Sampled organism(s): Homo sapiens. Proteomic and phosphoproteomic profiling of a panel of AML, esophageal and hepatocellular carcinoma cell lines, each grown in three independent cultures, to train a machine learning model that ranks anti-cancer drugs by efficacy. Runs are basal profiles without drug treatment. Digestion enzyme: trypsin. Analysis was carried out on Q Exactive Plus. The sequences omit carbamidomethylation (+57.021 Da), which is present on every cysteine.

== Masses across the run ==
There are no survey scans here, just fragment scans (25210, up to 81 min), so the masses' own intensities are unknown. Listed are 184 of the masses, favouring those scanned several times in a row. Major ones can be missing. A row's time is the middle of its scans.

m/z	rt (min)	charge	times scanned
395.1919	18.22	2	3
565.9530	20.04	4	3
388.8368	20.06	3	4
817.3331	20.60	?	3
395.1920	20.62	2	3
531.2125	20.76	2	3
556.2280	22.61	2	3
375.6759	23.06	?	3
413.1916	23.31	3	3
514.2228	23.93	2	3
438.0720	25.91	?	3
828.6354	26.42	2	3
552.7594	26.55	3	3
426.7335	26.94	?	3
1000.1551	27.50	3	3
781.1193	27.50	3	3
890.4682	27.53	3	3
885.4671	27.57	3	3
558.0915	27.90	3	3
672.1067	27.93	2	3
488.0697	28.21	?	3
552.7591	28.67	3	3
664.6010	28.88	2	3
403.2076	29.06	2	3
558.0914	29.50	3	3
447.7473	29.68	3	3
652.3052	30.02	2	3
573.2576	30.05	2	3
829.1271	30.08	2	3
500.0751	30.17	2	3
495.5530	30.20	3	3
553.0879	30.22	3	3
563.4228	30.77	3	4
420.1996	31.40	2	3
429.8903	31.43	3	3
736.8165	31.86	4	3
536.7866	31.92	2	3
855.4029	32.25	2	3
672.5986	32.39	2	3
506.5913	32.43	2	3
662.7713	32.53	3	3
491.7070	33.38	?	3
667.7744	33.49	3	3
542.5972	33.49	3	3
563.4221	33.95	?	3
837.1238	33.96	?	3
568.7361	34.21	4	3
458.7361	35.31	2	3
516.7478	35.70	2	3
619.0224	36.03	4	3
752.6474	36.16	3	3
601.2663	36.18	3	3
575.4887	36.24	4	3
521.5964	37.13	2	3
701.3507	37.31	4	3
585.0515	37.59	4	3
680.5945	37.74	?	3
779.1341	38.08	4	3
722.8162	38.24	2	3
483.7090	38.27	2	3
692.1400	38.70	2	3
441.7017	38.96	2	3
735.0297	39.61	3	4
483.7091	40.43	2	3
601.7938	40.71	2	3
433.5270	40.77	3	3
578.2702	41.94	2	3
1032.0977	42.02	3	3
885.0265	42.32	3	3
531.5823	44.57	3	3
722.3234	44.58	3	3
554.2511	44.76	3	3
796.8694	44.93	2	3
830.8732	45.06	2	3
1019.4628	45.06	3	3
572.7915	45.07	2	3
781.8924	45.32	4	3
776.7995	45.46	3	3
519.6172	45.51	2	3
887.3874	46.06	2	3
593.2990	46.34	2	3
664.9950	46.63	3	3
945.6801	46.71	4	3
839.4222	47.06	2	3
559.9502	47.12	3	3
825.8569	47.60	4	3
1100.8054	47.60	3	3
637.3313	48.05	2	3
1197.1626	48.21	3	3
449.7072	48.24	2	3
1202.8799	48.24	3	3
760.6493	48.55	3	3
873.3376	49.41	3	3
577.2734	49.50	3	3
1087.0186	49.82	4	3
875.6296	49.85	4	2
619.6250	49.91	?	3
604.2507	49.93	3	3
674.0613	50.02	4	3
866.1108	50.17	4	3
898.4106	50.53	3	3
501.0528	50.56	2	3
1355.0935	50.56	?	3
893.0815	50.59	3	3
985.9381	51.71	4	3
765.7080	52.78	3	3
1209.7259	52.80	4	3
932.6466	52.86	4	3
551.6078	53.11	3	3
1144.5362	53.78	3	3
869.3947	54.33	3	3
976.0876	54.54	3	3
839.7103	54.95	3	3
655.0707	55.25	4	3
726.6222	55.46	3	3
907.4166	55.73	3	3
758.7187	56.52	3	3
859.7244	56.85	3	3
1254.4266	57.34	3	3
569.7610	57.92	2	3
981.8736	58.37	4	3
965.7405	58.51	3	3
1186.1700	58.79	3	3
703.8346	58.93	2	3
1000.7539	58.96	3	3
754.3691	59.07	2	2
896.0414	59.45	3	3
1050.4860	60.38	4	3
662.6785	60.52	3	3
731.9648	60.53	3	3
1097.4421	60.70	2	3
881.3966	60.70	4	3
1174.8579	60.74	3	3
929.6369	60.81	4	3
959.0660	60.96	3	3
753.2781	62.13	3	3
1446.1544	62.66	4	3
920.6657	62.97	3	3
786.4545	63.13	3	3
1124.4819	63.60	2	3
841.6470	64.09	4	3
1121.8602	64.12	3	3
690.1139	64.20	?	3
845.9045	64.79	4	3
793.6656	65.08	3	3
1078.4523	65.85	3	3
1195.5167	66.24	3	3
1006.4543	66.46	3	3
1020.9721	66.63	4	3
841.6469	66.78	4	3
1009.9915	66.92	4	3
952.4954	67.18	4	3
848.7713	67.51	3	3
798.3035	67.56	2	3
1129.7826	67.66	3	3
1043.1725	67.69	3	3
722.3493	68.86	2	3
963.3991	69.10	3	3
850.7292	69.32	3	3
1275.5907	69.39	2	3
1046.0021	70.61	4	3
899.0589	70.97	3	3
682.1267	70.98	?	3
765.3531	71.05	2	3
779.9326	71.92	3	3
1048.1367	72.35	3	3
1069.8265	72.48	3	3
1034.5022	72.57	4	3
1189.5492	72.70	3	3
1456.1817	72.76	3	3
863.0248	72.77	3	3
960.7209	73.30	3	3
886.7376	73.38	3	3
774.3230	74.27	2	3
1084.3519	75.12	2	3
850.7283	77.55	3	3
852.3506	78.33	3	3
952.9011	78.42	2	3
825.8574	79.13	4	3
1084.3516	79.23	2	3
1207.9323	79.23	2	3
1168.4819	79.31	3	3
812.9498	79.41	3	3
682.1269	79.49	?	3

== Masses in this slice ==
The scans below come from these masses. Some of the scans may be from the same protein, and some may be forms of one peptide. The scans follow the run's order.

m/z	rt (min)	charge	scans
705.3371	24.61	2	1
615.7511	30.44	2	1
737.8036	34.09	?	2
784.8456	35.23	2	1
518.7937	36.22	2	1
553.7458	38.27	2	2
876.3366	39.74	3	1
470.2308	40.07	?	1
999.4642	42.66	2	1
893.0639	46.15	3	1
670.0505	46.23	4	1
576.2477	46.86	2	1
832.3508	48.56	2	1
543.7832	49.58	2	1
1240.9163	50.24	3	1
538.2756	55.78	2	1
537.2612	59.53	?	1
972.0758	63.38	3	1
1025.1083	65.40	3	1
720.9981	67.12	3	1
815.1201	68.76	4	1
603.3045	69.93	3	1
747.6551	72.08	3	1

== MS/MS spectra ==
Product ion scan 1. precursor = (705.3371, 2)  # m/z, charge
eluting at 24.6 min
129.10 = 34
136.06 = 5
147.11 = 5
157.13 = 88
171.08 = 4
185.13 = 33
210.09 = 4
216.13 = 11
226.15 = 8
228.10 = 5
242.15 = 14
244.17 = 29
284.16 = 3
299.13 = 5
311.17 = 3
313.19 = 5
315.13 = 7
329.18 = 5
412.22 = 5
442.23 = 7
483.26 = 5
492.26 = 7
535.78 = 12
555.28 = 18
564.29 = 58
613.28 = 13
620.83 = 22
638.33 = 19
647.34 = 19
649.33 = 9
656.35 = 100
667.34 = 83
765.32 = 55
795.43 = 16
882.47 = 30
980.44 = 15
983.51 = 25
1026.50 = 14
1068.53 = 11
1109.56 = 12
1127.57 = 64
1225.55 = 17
Interpretation: AIGSTSKPQES[+79.9663]PK
Certainty: very strong, 99%
Peak identities: 129.10 is y1-H2O; 147.11 is y1; 157.13 is a2; 185.13 is b2; 216.13 is int SK; 226.15 is y2-H2O; 242.15 is b3; 244.17 is y2; 311.17 is b4-H2O; 313.19 is y3-H3PO4; 329.18 is b4; 412.22 is b5-H2O; 442.23 is y4-H3PO4; 483.26 is int KPQE; 492.26 is y9-H3PO4^2; 535.78 is y10-H3PO4^2; 564.29 is y11-H3PO4^2; 613.28 is y11^2; 620.83 is y12-H3PO4^2; 656.35 is precursor-H3PO4^2; 667.34 is y6-H3PO4; 765.32 is y6; 795.43 is y7-H3PO4; 882.47 is y8-H3PO4; 980.44 is y8; 983.51 is y9-H3PO4; 1068.53 is b11-H3PO4; 1127.57 is y11-H3PO4; 1225.55 is y11

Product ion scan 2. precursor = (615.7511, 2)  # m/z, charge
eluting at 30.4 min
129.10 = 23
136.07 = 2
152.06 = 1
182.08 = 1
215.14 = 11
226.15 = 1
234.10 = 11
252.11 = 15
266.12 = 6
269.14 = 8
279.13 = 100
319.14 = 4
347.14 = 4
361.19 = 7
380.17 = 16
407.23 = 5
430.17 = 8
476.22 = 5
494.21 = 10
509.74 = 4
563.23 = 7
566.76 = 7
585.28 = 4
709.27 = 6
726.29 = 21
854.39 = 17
Interpretation: GGHQNS[+79.9663]YKPY
Certainty: very strong, 99%
Peak identities: 182.08 is y1; 226.15 is int KP; 234.10 is b3-H2O; 252.11 is b3; 266.12 is int HQ; 279.13 is y2; 380.17 is b4; 407.23 is y3; 476.22 is b9-H3PO4^2; 494.21 is b5; 509.74 is y8-H3PO4^2; 563.23 is b6-H3PO4; 566.76 is precursor-H3PO4^2; 726.29 is b7-H3PO4; 854.39 is b8-H3PO4

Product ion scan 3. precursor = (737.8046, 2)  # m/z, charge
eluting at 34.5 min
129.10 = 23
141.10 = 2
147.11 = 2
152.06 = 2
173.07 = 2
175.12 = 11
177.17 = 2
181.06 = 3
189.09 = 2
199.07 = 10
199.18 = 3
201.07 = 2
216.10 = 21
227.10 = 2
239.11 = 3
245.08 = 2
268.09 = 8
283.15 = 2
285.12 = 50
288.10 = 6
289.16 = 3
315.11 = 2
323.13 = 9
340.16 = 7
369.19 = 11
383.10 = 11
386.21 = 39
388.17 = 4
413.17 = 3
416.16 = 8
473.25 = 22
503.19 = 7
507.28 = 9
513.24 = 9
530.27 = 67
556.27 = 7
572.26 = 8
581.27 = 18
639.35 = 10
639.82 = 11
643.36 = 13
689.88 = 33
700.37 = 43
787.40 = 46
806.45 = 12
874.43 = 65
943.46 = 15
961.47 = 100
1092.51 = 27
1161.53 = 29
Interpretation: TNS[+79.9663]MSSSGLGSPNR
Certainty: very strong, 99%
Peak identities: 175.12 is y1; 199.07 is b2-NH3; 216.10 is b2; 285.12 is b3-H3PO4; 289.16 is y2; 369.19 is y3-NH3; 383.10 is b3; 386.21 is y3; 416.16 is b4-H3PO4; 473.25 is y4; 503.19 is b5-H3PO4; 513.24 is y5-NH3; 530.27 is y5; 581.27 is y12-H3PO4^2; 700.37 is y7; 787.40 is y8; 874.43 is y9; 943.46 is y10-H2O; 961.47 is y10; 1092.51 is y11; 1161.53 is y12-H3PO4

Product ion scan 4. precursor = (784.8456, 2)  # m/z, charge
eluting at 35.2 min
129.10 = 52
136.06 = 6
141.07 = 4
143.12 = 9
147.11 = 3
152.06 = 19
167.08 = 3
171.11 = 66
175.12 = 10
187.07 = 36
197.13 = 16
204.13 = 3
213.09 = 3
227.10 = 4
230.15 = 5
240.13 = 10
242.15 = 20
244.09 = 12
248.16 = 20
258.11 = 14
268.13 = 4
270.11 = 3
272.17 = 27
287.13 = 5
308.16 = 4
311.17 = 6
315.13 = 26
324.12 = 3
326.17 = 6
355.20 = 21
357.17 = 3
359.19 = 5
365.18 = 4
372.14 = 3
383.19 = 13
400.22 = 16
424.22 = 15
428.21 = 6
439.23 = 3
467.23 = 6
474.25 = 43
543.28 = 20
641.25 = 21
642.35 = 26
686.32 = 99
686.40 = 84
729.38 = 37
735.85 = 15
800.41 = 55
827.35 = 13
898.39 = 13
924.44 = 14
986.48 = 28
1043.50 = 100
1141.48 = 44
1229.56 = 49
Interpretation: LGAGEGGEASVS[+79.9663]PEKT
Certainty: very strong, 99%
Peak identities: 143.12 is a2; 171.11 is b2; 187.07 is int GE; 227.10 is int PE; 230.15 is y2-H2O; 242.15 is b3; 244.09 is int GEG; 248.16 is y2; 258.11 is int AGE; 315.13 is int GAGE; 355.20 is int PEK; 359.19 is y3-H2O; 400.22 is a5; 428.21 is b5; 467.23 is b6-H2O; 474.25 is y4; 543.28 is y5-H3PO4; 641.25 is y5; 642.35 is y6-H3PO4; 729.38 is y7-H3PO4; 735.85 is precursor-H3PO4^2; 800.41 is y8-H3PO4; 827.35 is y7; 898.39 is y8; 986.48 is y10-H3PO4; 1043.50 is y11-H3PO4; 1141.48 is y11; 1229.56 is y13-H3PO4

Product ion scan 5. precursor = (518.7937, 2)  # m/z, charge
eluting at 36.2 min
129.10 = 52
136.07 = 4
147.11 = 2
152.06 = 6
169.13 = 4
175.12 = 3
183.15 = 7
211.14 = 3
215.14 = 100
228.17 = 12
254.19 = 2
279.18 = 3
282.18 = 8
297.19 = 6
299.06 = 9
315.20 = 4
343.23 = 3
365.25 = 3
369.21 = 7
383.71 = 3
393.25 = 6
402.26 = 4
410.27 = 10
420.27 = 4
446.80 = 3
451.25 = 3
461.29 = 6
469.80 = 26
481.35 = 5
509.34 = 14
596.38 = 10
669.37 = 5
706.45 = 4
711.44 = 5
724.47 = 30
Interpretation: KVS[+79.9663]IVSKPV
Certainty: moderate, 80%
Not ruled out: KVSIVS[+79.9663]KPV [very weak, 20%]
Peak identities under the best match: 211.14 is b2-NH3; 215.14 is y2; 228.17 is b2; 297.19 is b3-H3PO4; 315.20 is int VSK; 343.23 is y3; 410.27 is b4-H3PO4; 451.25 is b8-H2O^2; 469.80 is precursor-H3PO4^2; 509.34 is b5-H3PO4; 596.38 is b6-H3PO4; 711.44 is y7-H3PO4; 724.47 is b7-H3PO4

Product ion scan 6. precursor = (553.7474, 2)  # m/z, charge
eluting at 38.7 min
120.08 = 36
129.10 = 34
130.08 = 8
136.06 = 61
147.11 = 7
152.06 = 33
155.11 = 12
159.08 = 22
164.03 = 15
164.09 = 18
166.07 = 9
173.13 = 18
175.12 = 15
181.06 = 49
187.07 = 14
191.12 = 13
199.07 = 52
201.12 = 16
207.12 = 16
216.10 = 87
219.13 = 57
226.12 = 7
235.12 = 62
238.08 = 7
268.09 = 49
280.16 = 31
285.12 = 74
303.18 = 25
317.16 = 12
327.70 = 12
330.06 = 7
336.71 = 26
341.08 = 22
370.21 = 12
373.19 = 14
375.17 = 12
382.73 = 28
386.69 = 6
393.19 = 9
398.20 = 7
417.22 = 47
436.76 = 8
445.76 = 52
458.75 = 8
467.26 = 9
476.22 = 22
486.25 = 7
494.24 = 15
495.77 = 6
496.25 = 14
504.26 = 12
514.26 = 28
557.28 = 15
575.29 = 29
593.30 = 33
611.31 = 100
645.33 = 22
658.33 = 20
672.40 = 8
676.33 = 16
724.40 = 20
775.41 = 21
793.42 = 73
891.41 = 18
Interpretation: SQS[+79.9663]LPHSATV
Certainty: very strong, 99%
Peak identities: 199.07 is b2-NH3; 201.12 is y2-H2O; 216.10 is b2; 219.13 is y2; 285.12 is b3-H3PO4; 393.19 is int PHSA; 398.20 is b4-H3PO4; 494.24 is int PHSAT; 496.25 is y5-H2O; 514.26 is y5; 593.30 is y6-H2O; 611.31 is y6; 724.40 is y7; 793.42 is y8-H3PO4

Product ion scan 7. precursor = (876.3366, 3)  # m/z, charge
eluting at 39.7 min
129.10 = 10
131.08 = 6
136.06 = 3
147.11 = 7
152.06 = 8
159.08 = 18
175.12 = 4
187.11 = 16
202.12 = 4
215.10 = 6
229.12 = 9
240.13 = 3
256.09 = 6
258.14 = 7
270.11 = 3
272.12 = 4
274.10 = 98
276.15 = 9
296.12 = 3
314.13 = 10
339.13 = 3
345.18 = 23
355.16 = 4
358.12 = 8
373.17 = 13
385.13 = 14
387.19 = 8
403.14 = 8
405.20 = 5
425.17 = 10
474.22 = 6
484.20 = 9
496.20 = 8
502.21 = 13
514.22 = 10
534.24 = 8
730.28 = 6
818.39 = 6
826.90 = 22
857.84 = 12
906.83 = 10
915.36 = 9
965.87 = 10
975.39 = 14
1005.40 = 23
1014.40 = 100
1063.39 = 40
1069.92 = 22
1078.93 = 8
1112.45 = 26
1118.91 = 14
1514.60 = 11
Interpretation: TGDVEPTDAESEWHS[+79.9663]ENEEEEK
Certainty: very strong, 99%
Peak identities: 129.10 is y1-H2O; 131.08 is a2; 147.11 is y1; 159.08 is b2; 187.11 is int DV-CO; 215.10 is int DV; 229.12 is int VE; 256.09 is b3-H2O; 258.14 is y2-H2O; 272.12 is int GDV; 274.10 is b3; 276.15 is y2; 296.12 is int PTD-H2O; 314.13 is int PTD; 345.18 is a4; 355.16 is b4-H2O; 373.17 is b4; 387.19 is y3-H2O; 403.14 is int DAES; 405.20 is y3; 474.22 is a5; 484.20 is b5-H2O; 502.21 is b5; 514.22 is int PTDAE; 534.24 is y4; 857.84 is y14-H3PO4^2; 906.83 is y14^2; 915.36 is y15-H3PO4^2; 965.87 is y16-H3PO4^2; 975.39 is y8-H3PO4; 1014.40 is y17-H3PO4^2; 1063.39 is y17^2; 1078.93 is y18-H3PO4^2; 1112.45 is y9-H3PO4; 1118.91 is y18-H2O^2; 1514.60 is y12-H3PO4

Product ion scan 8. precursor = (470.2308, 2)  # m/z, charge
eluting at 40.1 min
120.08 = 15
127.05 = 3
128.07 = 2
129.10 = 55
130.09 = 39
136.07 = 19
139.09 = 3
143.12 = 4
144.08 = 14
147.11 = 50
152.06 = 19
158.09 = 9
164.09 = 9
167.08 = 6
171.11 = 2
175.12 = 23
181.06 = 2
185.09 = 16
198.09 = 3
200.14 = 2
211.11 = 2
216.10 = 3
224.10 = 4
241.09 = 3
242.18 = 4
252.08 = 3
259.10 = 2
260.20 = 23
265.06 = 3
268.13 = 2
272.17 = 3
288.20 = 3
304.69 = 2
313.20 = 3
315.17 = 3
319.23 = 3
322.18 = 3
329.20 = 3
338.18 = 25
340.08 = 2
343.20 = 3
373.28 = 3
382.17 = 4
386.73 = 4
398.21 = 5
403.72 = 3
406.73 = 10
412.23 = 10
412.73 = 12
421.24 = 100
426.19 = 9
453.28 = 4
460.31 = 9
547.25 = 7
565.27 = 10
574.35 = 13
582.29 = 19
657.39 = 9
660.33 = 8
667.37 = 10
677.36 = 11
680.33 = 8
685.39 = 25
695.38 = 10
Interpretation: S[+79.9663]PTNSLLK
Certainty: strong, 95%
Not ruled out: SPT[+79.9663]NSLLK [very weak, 5%]
Peak identities under the best match: 129.10 is y1-H2O; 130.09 is y1-NH3; 147.11 is y1; 167.08 is b2-H3PO4; 198.09 is int TN-H2O; 216.10 is int TN; 242.18 is y2-H2O; 260.20 is y2; 265.06 is b2; 268.13 is b3-H3PO4; 315.17 is int NSL; 329.20 is y6-H2O^2; 373.28 is y3; 382.17 is b4-H3PO4; 386.73 is y7^2; 421.24 is precursor-H3PO4^2; 460.31 is y4; 574.35 is y5; 582.29 is b6-H3PO4; 657.39 is y6-H2O; 695.38 is b7-H3PO4

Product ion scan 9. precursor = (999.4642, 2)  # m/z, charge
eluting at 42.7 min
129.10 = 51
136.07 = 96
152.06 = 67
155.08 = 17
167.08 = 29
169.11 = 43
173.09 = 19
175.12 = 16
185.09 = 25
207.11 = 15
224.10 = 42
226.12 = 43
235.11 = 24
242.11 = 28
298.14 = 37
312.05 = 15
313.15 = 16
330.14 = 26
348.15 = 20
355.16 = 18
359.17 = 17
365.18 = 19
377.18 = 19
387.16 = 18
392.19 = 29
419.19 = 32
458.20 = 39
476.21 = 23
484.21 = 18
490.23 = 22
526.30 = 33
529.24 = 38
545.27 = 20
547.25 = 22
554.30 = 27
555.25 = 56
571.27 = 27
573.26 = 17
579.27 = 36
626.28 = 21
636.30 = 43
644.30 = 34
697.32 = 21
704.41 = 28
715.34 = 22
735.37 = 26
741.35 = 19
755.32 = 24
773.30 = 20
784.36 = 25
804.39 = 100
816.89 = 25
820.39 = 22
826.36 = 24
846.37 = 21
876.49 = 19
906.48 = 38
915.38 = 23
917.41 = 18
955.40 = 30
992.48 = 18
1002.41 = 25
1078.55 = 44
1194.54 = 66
Interpretation: INKTS[+79.9663]PVTASDPAGPSYAAA
Certainty: moderate, 80%
Not ruled out: INKT[+79.9663]SPVTASDPAGPSYAAA [very weak, 10%]
Peak identities under the best match: 377.18 is y4-H2O; 526.30 is b5-H3PO4; 579.27 is y6; 636.30 is y7; 804.39 is y9; 820.39 is b7; 992.48 is b9; 1194.54 is b11

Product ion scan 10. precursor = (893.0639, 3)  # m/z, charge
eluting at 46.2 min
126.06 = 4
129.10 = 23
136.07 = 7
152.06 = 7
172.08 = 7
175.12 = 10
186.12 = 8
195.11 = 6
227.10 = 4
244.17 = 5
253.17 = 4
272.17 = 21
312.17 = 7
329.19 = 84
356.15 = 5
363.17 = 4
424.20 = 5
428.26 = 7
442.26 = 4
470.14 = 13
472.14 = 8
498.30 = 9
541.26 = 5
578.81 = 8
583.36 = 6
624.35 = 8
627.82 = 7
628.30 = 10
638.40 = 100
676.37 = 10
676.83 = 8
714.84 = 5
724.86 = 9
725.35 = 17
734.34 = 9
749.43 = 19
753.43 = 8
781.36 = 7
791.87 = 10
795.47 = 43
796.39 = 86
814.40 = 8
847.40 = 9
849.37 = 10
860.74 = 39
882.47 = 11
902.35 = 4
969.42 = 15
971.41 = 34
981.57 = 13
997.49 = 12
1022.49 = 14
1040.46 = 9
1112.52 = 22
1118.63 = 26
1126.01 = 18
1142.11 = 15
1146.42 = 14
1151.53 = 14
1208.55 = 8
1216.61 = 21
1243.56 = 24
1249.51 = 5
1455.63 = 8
Interpretation: LRVEGS[+79.9663]GDPEEGKMDDEDPLVPGR
Certainty: very strong, 99%
Peak identities: 175.12 is y1; 186.12 is int GK; 227.10 is int PE; 253.17 is b2-NH3; 312.17 is y3-NH3; 329.19 is y3; 356.15 is int PEE; 428.26 is y4; 498.30 is b4; 541.26 is int PEEGK; 624.35 is b6-H3PO4; 638.40 is y6; 714.84 is y13^2; 734.34 is b14-H3PO4^2; 753.43 is y7; 791.87 is b15-H3PO4^2; 796.39 is b8-H3PO4; 849.37 is b16-H3PO4^2; 882.47 is y8; 969.42 is y18-H2O^2; 971.41 is b18-H3PO4^2; 997.49 is y9; 1022.49 is b10-H3PO4; 1112.52 is y10; 1126.01 is b21-H3PO4^2; 1151.53 is b11-H3PO4; 1208.55 is b12-H3PO4; 1243.56 is y11; 1249.51 is b11

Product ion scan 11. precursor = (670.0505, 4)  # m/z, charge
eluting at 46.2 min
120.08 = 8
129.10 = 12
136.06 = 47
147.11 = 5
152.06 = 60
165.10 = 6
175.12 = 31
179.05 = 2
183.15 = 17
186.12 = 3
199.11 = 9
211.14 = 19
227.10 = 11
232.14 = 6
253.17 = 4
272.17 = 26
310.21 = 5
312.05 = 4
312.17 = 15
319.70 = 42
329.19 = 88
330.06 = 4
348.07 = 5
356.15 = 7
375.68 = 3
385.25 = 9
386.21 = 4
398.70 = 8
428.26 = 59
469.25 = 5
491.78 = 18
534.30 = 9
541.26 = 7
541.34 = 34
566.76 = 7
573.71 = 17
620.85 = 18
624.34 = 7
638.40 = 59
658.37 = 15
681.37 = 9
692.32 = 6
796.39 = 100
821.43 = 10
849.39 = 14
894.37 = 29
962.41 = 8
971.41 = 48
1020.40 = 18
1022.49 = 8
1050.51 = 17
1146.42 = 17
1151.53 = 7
The same neutral mass as scan 10, at another charge and at about the same time. The peaks in common include scan 10's y1, y3, y4 and y6.
Interpretation: LRVEGS[+79.9663]GDPEEGKMDDEDPLVPGR
Certainty: very strong, 99%
Peak identities: 165.10 is y3^2; 175.12 is y1; 183.15 is int PL-CO; 186.12 is int GK; 199.11 is int PE-CO; 211.14 is int PL; 227.10 is int PE; 232.14 is y2; 253.17 is b2-NH3; 310.21 is int PLV; 312.17 is y3-NH3; 319.70 is y6^2; 329.19 is y3; 356.15 is int PEE; 398.70 is b8-H3PO4^2; 428.26 is y4; 541.26 is int PEEGK; 541.34 is y5; 624.34 is b6-H3PO4; 638.40 is y6; 681.37 is b7-H3PO4; 796.39 is b8-H3PO4; 894.37 is b8; 971.41 is b18-H3PO4^2; 1020.40 is b18^2; 1022.49 is b10-H3PO4; 1151.53 is b11-H3PO4

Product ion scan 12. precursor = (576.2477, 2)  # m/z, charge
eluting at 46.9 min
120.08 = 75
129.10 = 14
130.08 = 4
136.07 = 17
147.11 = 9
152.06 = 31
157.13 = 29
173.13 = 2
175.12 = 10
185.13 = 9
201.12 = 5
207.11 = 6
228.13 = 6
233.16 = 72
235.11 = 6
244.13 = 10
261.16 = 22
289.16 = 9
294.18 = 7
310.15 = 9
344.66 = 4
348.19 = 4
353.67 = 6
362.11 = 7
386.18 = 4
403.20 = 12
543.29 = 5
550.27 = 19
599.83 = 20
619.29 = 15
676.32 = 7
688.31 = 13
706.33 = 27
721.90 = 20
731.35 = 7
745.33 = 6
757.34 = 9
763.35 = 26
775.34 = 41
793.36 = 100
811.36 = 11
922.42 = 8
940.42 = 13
Interpretation: LFSSS[+79.9663]FNGGR
Certainty: strong, 95%
Peak identities: 120.08 is F immonium; 175.12 is y1; 207.11 is int FS-CO; 233.16 is a2; 235.11 is int FS; 261.16 is b2; 289.16 is y3; 310.15 is y6-H3PO4^2; 348.19 is b3; 353.67 is y7-H3PO4^2; 386.18 is y4-NH3; 403.20 is y4; 550.27 is y5; 619.29 is y6-H3PO4; 706.33 is y7-H3PO4; 793.36 is y8-H3PO4; 940.42 is y9-H3PO4

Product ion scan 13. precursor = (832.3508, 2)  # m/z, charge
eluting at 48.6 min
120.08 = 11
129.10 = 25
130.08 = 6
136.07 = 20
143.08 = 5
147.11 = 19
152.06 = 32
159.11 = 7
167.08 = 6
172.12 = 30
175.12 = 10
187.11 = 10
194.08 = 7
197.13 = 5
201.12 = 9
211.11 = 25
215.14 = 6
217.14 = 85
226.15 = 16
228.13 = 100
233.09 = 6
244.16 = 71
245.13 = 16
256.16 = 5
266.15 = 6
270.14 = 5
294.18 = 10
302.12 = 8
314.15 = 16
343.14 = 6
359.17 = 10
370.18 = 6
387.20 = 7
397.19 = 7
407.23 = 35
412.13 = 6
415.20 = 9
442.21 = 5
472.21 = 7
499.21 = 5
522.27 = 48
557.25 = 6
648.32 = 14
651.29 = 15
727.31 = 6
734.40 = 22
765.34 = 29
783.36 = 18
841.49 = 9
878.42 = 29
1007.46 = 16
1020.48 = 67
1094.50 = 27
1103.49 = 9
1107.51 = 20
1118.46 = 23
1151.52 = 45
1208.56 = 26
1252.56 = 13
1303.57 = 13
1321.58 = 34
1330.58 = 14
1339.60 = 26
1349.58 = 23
Interpretation: MIS[+79.9663]TGSELNEDYPK
Certainty: very strong, 99%
Peak identities: 129.10 is y1-H2O; 130.08 is y1-NH3; 147.11 is y1; 217.14 is a2; 226.15 is y2-H2O; 228.13 is int LN; 244.16 is y2; 245.13 is b2; 314.15 is b3-H3PO4; 407.23 is y3; 412.13 is b3; 415.20 is b4-H3PO4; 651.29 is y5; 765.34 is y6; 783.36 is precursor-H3PO4^2; 878.42 is y7; 1007.46 is y8; 1094.50 is y9; 1151.52 is y10; 1252.56 is y11; 1321.58 is y12-H3PO4

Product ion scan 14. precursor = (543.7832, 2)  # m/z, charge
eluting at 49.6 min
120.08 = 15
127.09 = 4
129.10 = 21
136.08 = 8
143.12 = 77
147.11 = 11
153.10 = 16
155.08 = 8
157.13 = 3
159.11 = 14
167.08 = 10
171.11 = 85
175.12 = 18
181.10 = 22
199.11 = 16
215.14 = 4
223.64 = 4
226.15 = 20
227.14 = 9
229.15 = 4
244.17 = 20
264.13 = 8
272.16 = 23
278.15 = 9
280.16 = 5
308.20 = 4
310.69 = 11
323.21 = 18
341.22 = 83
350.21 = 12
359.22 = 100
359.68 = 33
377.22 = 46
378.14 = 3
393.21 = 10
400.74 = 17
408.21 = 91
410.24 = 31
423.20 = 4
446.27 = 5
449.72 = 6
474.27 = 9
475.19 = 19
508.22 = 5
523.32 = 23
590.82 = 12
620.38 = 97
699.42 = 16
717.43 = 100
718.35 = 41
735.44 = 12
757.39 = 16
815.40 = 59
Interpretation: GLTPPLS[+79.9663]PPK
Certainty: very strong, 99%
Peak identities: 129.10 is y1-H2O; 143.12 is a2; 147.11 is y1; 153.10 is b2-H2O; 171.11 is b2; 181.10 is int TP-H2O; 199.11 is int TP; 215.14 is int LT; 226.15 is y2-H2O; 227.14 is y2-NH3; 244.17 is y2; 272.16 is b3; 308.20 is int PPL; 310.69 is y6-H3PO4^2; 323.21 is y3-H2O; 341.22 is y3; 359.22 is y7-H3PO4^2; 359.68 is y6^2; 408.21 is y7^2; 410.24 is y4-H3PO4; 449.72 is y8-H2O^2; 475.19 is int PPLS[+79.9663]; 508.22 is y4; 523.32 is y5-H3PO4; 620.38 is y6-H3PO4; 717.43 is y7-H3PO4; 718.35 is y6; 815.40 is y7

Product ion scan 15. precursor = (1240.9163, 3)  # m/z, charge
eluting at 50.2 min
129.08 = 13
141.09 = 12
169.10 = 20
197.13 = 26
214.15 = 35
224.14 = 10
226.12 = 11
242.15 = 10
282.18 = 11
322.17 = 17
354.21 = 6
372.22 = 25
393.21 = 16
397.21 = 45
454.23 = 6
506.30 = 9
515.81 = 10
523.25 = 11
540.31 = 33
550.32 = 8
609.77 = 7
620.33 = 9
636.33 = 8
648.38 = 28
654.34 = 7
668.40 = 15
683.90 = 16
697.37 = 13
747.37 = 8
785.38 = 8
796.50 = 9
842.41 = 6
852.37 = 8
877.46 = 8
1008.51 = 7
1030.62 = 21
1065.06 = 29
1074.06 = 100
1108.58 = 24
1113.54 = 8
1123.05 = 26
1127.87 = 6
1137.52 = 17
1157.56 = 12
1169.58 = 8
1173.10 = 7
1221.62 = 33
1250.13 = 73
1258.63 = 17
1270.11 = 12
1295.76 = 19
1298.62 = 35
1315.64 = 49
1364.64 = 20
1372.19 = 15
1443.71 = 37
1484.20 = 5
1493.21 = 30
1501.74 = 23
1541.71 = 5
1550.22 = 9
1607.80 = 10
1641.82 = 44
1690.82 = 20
Interpretation: QLPALDGSLMGPES[+79.9663]PPAQEEEAPVS[+79.9663]PHKKPAPQK
Certainty: strong, 90%
Peak identities: 197.13 is int PV; 214.15 is a2; 224.14 is b2-H2O; 226.12 is int PQ; 242.15 is b2; 282.18 is int LPA; 322.17 is b3-NH3; 354.21 is y3-H2O; 372.22 is y3; 393.21 is b4-NH3; 397.21 is int PALD; 454.23 is int PALDG; 506.30 is b5-NH3; 515.81 is y9^2; 523.25 is int PPAQE; 540.31 is y5; 550.32 is y10-H3PO4^2; 620.33 is b6-H2O; 648.38 is y12-H3PO4^2; 668.40 is y6; 683.90 is y13-H3PO4^2; 697.37 is y12^2; 796.50 is y7; 877.46 is b9-H2O; 1008.51 is b10-H2O; 1030.62 is y9; 1074.06 is y20-H3PO4^2; 1123.05 is y20^2; 1157.56 is y21-H3PO4^2; 1295.76 is y12-H3PO4; 1364.64 is y25-H3PO4^2; 1493.21 is y28-H3PO4^2

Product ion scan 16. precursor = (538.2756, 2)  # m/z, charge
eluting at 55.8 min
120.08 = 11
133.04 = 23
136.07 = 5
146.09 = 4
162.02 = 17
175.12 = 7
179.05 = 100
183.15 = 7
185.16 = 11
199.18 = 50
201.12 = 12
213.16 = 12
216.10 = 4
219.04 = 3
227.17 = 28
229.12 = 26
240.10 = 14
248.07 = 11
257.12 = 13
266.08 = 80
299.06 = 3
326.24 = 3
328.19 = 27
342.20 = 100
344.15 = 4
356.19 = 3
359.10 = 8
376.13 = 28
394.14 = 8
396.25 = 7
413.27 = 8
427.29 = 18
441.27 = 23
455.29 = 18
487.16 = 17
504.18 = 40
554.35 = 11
Interpretation: LLDLVQQSC
Certainty: very strong, 99%
Peak identities: 133.04 is C(cam) immonium; 179.05 is y1; 185.16 is int LV-CO; 199.18 is a2; 201.12 is int LD-CO; 213.16 is int LV; 216.10 is int QS; 227.17 is b2; 229.12 is int LD; 248.07 is y2-H2O; 257.12 is int QQ; 266.08 is y2; 328.19 is int DLV; 342.20 is b3; 344.15 is int QQS; 356.19 is int VQQ; 376.13 is y3-H2O; 394.14 is y3; 441.27 is int LDLV; 455.29 is b4; 504.18 is y4-H2O; 554.35 is b5

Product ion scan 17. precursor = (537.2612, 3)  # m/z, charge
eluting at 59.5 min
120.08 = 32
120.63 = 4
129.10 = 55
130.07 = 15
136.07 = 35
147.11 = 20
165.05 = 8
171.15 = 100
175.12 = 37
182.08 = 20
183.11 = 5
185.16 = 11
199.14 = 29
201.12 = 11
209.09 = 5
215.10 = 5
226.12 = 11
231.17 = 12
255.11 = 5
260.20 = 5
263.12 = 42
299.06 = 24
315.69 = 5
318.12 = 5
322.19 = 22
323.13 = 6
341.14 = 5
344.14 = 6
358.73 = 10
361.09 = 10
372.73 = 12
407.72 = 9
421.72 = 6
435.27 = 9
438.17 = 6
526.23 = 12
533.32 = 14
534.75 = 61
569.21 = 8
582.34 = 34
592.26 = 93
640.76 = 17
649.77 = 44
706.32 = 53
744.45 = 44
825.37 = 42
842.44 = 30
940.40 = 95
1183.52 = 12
Interpretation: VVLDDKDY[+79.9663]FLFR
Certainty: very strong, 99%
Peak identities: 120.08 is F immonium; 171.15 is a2; 175.12 is y1; 199.14 is b2; 322.19 is y2; 344.14 is int LDD; 435.27 is y3; 526.23 is y7-NH3^2; 534.75 is y7^2; 582.34 is y4; 592.26 is y8^2; 640.76 is y9-H2O^2; 649.77 is y9^2; 706.32 is y10^2; 825.37 is y5; 940.40 is y6; 1183.52 is y8

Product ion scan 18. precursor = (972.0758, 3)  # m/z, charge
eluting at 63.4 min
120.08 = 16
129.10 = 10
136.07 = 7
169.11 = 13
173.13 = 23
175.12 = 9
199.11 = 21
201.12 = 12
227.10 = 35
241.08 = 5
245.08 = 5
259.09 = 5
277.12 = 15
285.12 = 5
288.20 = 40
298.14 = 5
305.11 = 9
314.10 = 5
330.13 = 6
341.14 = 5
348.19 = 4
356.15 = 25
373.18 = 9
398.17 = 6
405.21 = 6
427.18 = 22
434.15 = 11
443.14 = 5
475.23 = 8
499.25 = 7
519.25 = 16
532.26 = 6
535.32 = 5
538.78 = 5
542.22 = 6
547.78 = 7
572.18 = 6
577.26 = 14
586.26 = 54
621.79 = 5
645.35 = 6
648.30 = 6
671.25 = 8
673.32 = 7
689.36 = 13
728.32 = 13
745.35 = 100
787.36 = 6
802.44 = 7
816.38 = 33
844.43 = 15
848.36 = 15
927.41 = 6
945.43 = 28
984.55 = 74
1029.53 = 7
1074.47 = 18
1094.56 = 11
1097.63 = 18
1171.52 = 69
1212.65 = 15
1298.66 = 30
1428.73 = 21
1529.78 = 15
Interpretation: SIFDNLDVVS[+79.9663]EDEEAPEEAPENGSNK
Certainty: strong, 90%
Peak identities: 120.08 is F immonium; 129.10 is y1-H2O; 173.13 is a2; 199.11 is int PE-CO; 201.12 is b2; 227.10 is int PE; 241.08 is int EE-H2O; 245.08 is int ED; 259.09 is int EE; 298.14 is int EAP; 330.13 is int EEA; 341.14 is int PEN; 348.19 is b3; 356.15 is int PEE; 373.18 is y7^2; 398.17 is int PENG; 405.21 is y4; 427.18 is int EEAP; 519.25 is y5; 577.26 is b5; 586.26 is y11^2; 621.79 is y12^2; 648.30 is y6; 673.32 is b6-NH3; 728.32 is y7-NH3; 745.35 is y7; 787.36 is b7-H2O; 816.38 is y8; 927.41 is y9-H2O; 945.43 is y9; 1074.47 is y10; 1171.52 is y11

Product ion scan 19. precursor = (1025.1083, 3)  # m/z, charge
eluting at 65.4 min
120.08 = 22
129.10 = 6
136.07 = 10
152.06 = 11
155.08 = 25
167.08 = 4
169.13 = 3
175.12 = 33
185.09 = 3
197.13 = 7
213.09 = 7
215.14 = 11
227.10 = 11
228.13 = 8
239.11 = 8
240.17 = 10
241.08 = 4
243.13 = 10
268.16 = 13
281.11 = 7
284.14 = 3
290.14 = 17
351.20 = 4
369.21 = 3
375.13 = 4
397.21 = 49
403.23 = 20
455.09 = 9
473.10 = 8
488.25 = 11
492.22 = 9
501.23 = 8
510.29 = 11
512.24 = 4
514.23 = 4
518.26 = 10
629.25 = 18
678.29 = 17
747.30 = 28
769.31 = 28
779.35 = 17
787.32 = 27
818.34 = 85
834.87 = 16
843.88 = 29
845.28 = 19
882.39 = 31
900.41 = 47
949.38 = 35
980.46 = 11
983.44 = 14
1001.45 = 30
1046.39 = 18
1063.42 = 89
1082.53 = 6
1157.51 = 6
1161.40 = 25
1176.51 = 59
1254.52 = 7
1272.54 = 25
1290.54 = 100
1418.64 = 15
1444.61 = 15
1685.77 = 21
Interpretation: HTSSTDGTITSSDPGLEILNMAS[+79.9663]CDLDR
Certainty: very strong, 99%
Peak identities: 155.08 is int PG; 175.12 is y1; 185.09 is int DP-CO; 197.13 is int TI-H2O; 213.09 is int DP; 215.14 is int TI; 228.13 is int LN; 239.11 is b2; 243.13 is int LE; 268.16 is int PGL; 290.14 is y2; 397.21 is int PGLE; 403.23 is y3; 492.22 is b10-H2O^2; 501.23 is b10^2; 510.29 is int PGLEI; 514.23 is b5; 518.26 is y4; 629.25 is b6; 678.29 is y5; 747.30 is y6-H3PO4; 769.31 is b8-H2O; 779.35 is b16^2; 787.32 is b8; 818.34 is y7-H3PO4; 834.87 is b17-H2O^2; 843.88 is b17^2; 845.28 is y6; 882.39 is b9-H2O; 900.41 is b9; 949.38 is y8-H3PO4; 983.44 is b10-H2O; 1001.45 is b10; 1063.42 is y9-H3PO4; 1157.51 is b12-H2O; 1161.40 is y9; 1176.51 is y10-H3PO4; 1272.54 is b13-H2O; 1290.54 is b13; 1418.64 is y12-H3PO4; 1444.61 is b15

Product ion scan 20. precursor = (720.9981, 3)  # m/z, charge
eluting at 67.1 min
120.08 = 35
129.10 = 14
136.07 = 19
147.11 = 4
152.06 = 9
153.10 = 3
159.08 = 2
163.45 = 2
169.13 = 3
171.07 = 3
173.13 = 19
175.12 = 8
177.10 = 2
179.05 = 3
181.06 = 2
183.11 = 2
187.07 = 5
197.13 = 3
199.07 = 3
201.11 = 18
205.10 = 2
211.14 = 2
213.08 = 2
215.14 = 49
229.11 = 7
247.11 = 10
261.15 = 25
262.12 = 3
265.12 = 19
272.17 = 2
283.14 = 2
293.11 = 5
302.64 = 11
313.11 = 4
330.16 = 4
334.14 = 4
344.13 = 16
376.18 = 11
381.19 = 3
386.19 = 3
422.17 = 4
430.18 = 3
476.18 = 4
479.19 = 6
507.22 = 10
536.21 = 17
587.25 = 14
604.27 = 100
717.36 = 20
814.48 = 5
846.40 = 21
Interpretation: EYFGGFGEVESIELPMDNK
Certainty: strong, 90%
Peak identities: 120.08 is F immonium; 129.10 is y1-H2O; 136.07 is Y immonium; 147.11 is y1; 159.08 is int GE-CO; 177.10 is int FG-CO; 187.07 is int GE; 205.10 is int FG; 211.14 is int LP; 261.15 is y2; 262.12 is int FGG; 265.12 is a2; 293.11 is b2; 302.64 is y5^2; 330.16 is int ESI; 334.14 is int FGE; 344.13 is int PMD; 376.18 is y3; 422.17 is b3-H2O; 479.19 is b4-H2O; 507.22 is y4; 536.21 is b5-H2O; 587.25 is y5-NH3; 604.27 is y5; 717.36 is y6; 846.40 is y7

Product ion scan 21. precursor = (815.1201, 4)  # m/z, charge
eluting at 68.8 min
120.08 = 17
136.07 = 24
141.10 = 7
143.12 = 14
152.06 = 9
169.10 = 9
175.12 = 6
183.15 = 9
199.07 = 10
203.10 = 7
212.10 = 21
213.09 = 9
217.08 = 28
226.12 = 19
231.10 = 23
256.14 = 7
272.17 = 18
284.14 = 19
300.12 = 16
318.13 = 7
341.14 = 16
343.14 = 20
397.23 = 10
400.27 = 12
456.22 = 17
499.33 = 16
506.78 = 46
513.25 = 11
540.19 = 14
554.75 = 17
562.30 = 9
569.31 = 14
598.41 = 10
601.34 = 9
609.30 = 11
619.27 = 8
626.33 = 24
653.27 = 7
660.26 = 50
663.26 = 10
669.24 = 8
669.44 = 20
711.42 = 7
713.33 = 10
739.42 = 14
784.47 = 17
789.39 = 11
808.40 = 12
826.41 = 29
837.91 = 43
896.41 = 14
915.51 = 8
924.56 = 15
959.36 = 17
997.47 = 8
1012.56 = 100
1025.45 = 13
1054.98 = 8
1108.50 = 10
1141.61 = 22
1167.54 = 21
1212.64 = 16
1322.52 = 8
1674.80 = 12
Interpretation: SVSSS[+79.9663]PWLPQDGFDPSDYAEPMDAVVKPR
Certainty: weak, 45%
Not ruled out: S[+79.9663]VSSSPWLPQDGFDPSDYAEPMDAVVKPR [very weak, 30%]; SVSS[+79.9663]SPWLPQDGFDPSDYAEPMDAVVKPR [very weak, 10%]; SVS[+79.9663]SSPWLPQDGFDPSDYAEPMDAVVKPR [very weak, 10%]
Peak identities under the best match: 120.08 is F immonium; 136.07 is Y immonium; 169.10 is b2-H2O; 175.12 is y1; 213.09 is int DP; 226.12 is int PQ; 256.14 is int PW-CO; 272.17 is y2; 284.14 is int PW; 300.12 is int DPS; 341.14 is int PQD; 397.23 is int PWL; 400.27 is y3; 499.33 is y4; 506.78 is y9^2; 562.30 is y10-H2O^2; 660.26 is int PQDGFD; 663.26 is int PSDYAE; 669.44 is y6; 713.33 is b7-H3PO4; 784.47 is y7; 789.39 is y14^2; 826.41 is b8-H3PO4; 837.91 is y15^2; 915.51 is y8; 997.47 is y18^2; 1012.56 is y9; 1054.98 is y19^2; 1141.61 is y10; 1167.54 is y21^2; 1212.64 is y11; 1674.80 is y15

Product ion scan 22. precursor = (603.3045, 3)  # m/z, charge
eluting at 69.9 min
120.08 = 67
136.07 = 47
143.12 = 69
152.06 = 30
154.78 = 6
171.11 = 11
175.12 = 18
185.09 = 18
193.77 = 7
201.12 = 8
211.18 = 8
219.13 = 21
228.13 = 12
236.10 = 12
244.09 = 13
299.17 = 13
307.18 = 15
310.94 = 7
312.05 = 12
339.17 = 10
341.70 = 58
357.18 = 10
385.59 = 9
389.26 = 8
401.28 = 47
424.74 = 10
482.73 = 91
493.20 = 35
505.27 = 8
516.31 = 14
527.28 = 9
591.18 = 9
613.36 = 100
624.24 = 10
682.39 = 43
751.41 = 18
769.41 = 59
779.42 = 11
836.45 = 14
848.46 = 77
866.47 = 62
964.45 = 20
Interpretation: GIENLAFVPSS[+79.9663]PDILR
Certainty: very strong, 98%
Peak identities: 120.08 is F immonium; 143.12 is a2; 171.11 is b2; 175.12 is y1; 185.09 is int PS; 228.13 is int NL; 244.09 is int EN; 299.17 is int NLA; 307.18 is y5^2; 339.17 is int IEN-H2O; 341.70 is y6-H3PO4^2; 357.18 is int IEN; 401.28 is y3; 482.73 is y8^2; 516.31 is y4; 527.28 is b5; 613.36 is y5; 682.39 is y6-H3PO4; 769.41 is y7-H3PO4; 866.47 is y8-H3PO4; 964.45 is y8

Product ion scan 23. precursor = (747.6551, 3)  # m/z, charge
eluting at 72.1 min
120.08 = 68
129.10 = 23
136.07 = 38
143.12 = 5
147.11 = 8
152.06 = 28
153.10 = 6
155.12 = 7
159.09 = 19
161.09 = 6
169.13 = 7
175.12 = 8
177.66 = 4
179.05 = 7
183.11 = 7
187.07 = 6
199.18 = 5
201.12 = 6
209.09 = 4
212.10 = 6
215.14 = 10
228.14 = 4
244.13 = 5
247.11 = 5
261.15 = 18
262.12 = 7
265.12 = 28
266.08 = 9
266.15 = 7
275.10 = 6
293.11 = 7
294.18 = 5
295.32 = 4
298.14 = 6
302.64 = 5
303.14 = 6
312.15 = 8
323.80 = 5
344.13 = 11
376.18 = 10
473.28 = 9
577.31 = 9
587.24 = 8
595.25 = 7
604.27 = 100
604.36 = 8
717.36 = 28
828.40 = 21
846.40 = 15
Relative to scan 20, the neutral mass is about 79.97 Da heavier. Recurring here: that scan's b2, y1, y2, y3, y5, y5^2, y6 and y7.
Interpretation: EYFGGFGEVES[+79.9663]IELPMDNK
Certainty: strong, 90%
Peak identities: 120.08 is F immonium; 129.10 is y1-H2O; 147.11 is y1; 187.07 is int GE; 244.13 is y2-NH3; 261.15 is y2; 262.12 is int FGG; 265.12 is a2; 275.10 is b2-H2O; 293.11 is b2; 302.64 is y5^2; 344.13 is int PMD; 376.18 is y3; 587.24 is y5-NH3; 604.27 is y5; 717.36 is y6; 828.40 is y7-H2O; 846.40 is y7

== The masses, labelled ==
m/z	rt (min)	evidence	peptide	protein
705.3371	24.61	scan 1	AIGSTSKPQES[+79.9663]PK	XRCC1
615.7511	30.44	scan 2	GGHQNS[+79.9663]YKPY	HNRNPD
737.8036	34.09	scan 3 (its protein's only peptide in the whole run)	TNS[+79.9663]MSSSGLGSPNR	CNOT2 (rests on one peptide)
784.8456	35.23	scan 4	LGAGEGGEASVS[+79.9663]PEKT	TCOF1
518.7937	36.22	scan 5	KVS[+79.9663]IVSKPV (site uncertain)	ARHGAP35
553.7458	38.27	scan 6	SQS[+79.9663]LPHSATV	TBC1D22A
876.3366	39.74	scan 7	TGDVEPTDAESEWHS[+79.9663]ENEEEEK	NAP1L4
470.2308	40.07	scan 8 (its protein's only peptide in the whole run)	S[+79.9663]PTNSLLK (site uncertain)	TOB2 (rests on one peptide)
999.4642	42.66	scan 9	INKTS[+79.9663]PVTASDPAGPSYAAA (site uncertain)	XRCC1
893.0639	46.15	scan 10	LRVEGS[+79.9663]GDPEEGKMDDEDPLVPGR	TYK2
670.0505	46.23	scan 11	LRVEGS[+79.9663]GDPEEGKMDDEDPLVPGR	TYK2
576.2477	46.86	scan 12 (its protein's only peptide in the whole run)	LFSSS[+79.9663]FNGGR	RNF10 (rests on one peptide)
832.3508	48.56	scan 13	MIS[+79.9663]TGSELNEDYPK	USP37
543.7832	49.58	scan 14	GLTPPLS[+79.9663]PPK	PRR12
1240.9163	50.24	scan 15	QLPALDGSLMGPES[+79.9663]PPAQEEEAPVS[+79.9663]PHKKPAPQK	KRI1
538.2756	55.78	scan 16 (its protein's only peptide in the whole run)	LLDLVQQSC	SNU13 (rests on one peptide)
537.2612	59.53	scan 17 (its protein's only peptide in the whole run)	VVLDDKDY[+79.9663]FLFR	HSPE1 (rests on one peptide)
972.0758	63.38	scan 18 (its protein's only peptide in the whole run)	SIFDNLDVVS[+79.9663]EDEEAPEEAPENGSNK	BRPF1 (rests on one peptide)
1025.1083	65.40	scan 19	HTSSTDGTITSSDPGLEILNMAS[+79.9663]CDLDR	IRAG2
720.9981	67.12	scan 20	EYFGGFGEVESIELPMDNK	HNRNPD
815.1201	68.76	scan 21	SVSSS[+79.9663]PWLPQDGFDPSDYAEPMDAVVKPR (site uncertain)	ARHGAP35
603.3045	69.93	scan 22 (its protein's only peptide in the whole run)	GIENLAFVPSS[+79.9663]PDILR	SLCO4C1 (rests on one peptide)
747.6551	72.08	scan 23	EYFGGFGEVES[+79.9663]IELPMDNK	HNRNPD

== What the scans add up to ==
- Scans 1 and 9: 2 peptides of DNA repair protein XRCC1 (XRCC1, P18887). These scans cover residues 195-214 and 231-243 of its 633 residues.
- Scans 2, 20 and 23: 2 peptides of Heterogeneous nuclear ribonucleoprotein D0 (HNRNPD, Q14103). These scans cover residues 200-218 and 346-355 of its 355 residues.
- Scans 5 and 21: 2 peptides of Rho GTPase-activating protein 35 (ARHGAP35, Q9NRY4). These scans cover residues 1070-1098 and 1148-1156 of its 1499 residues.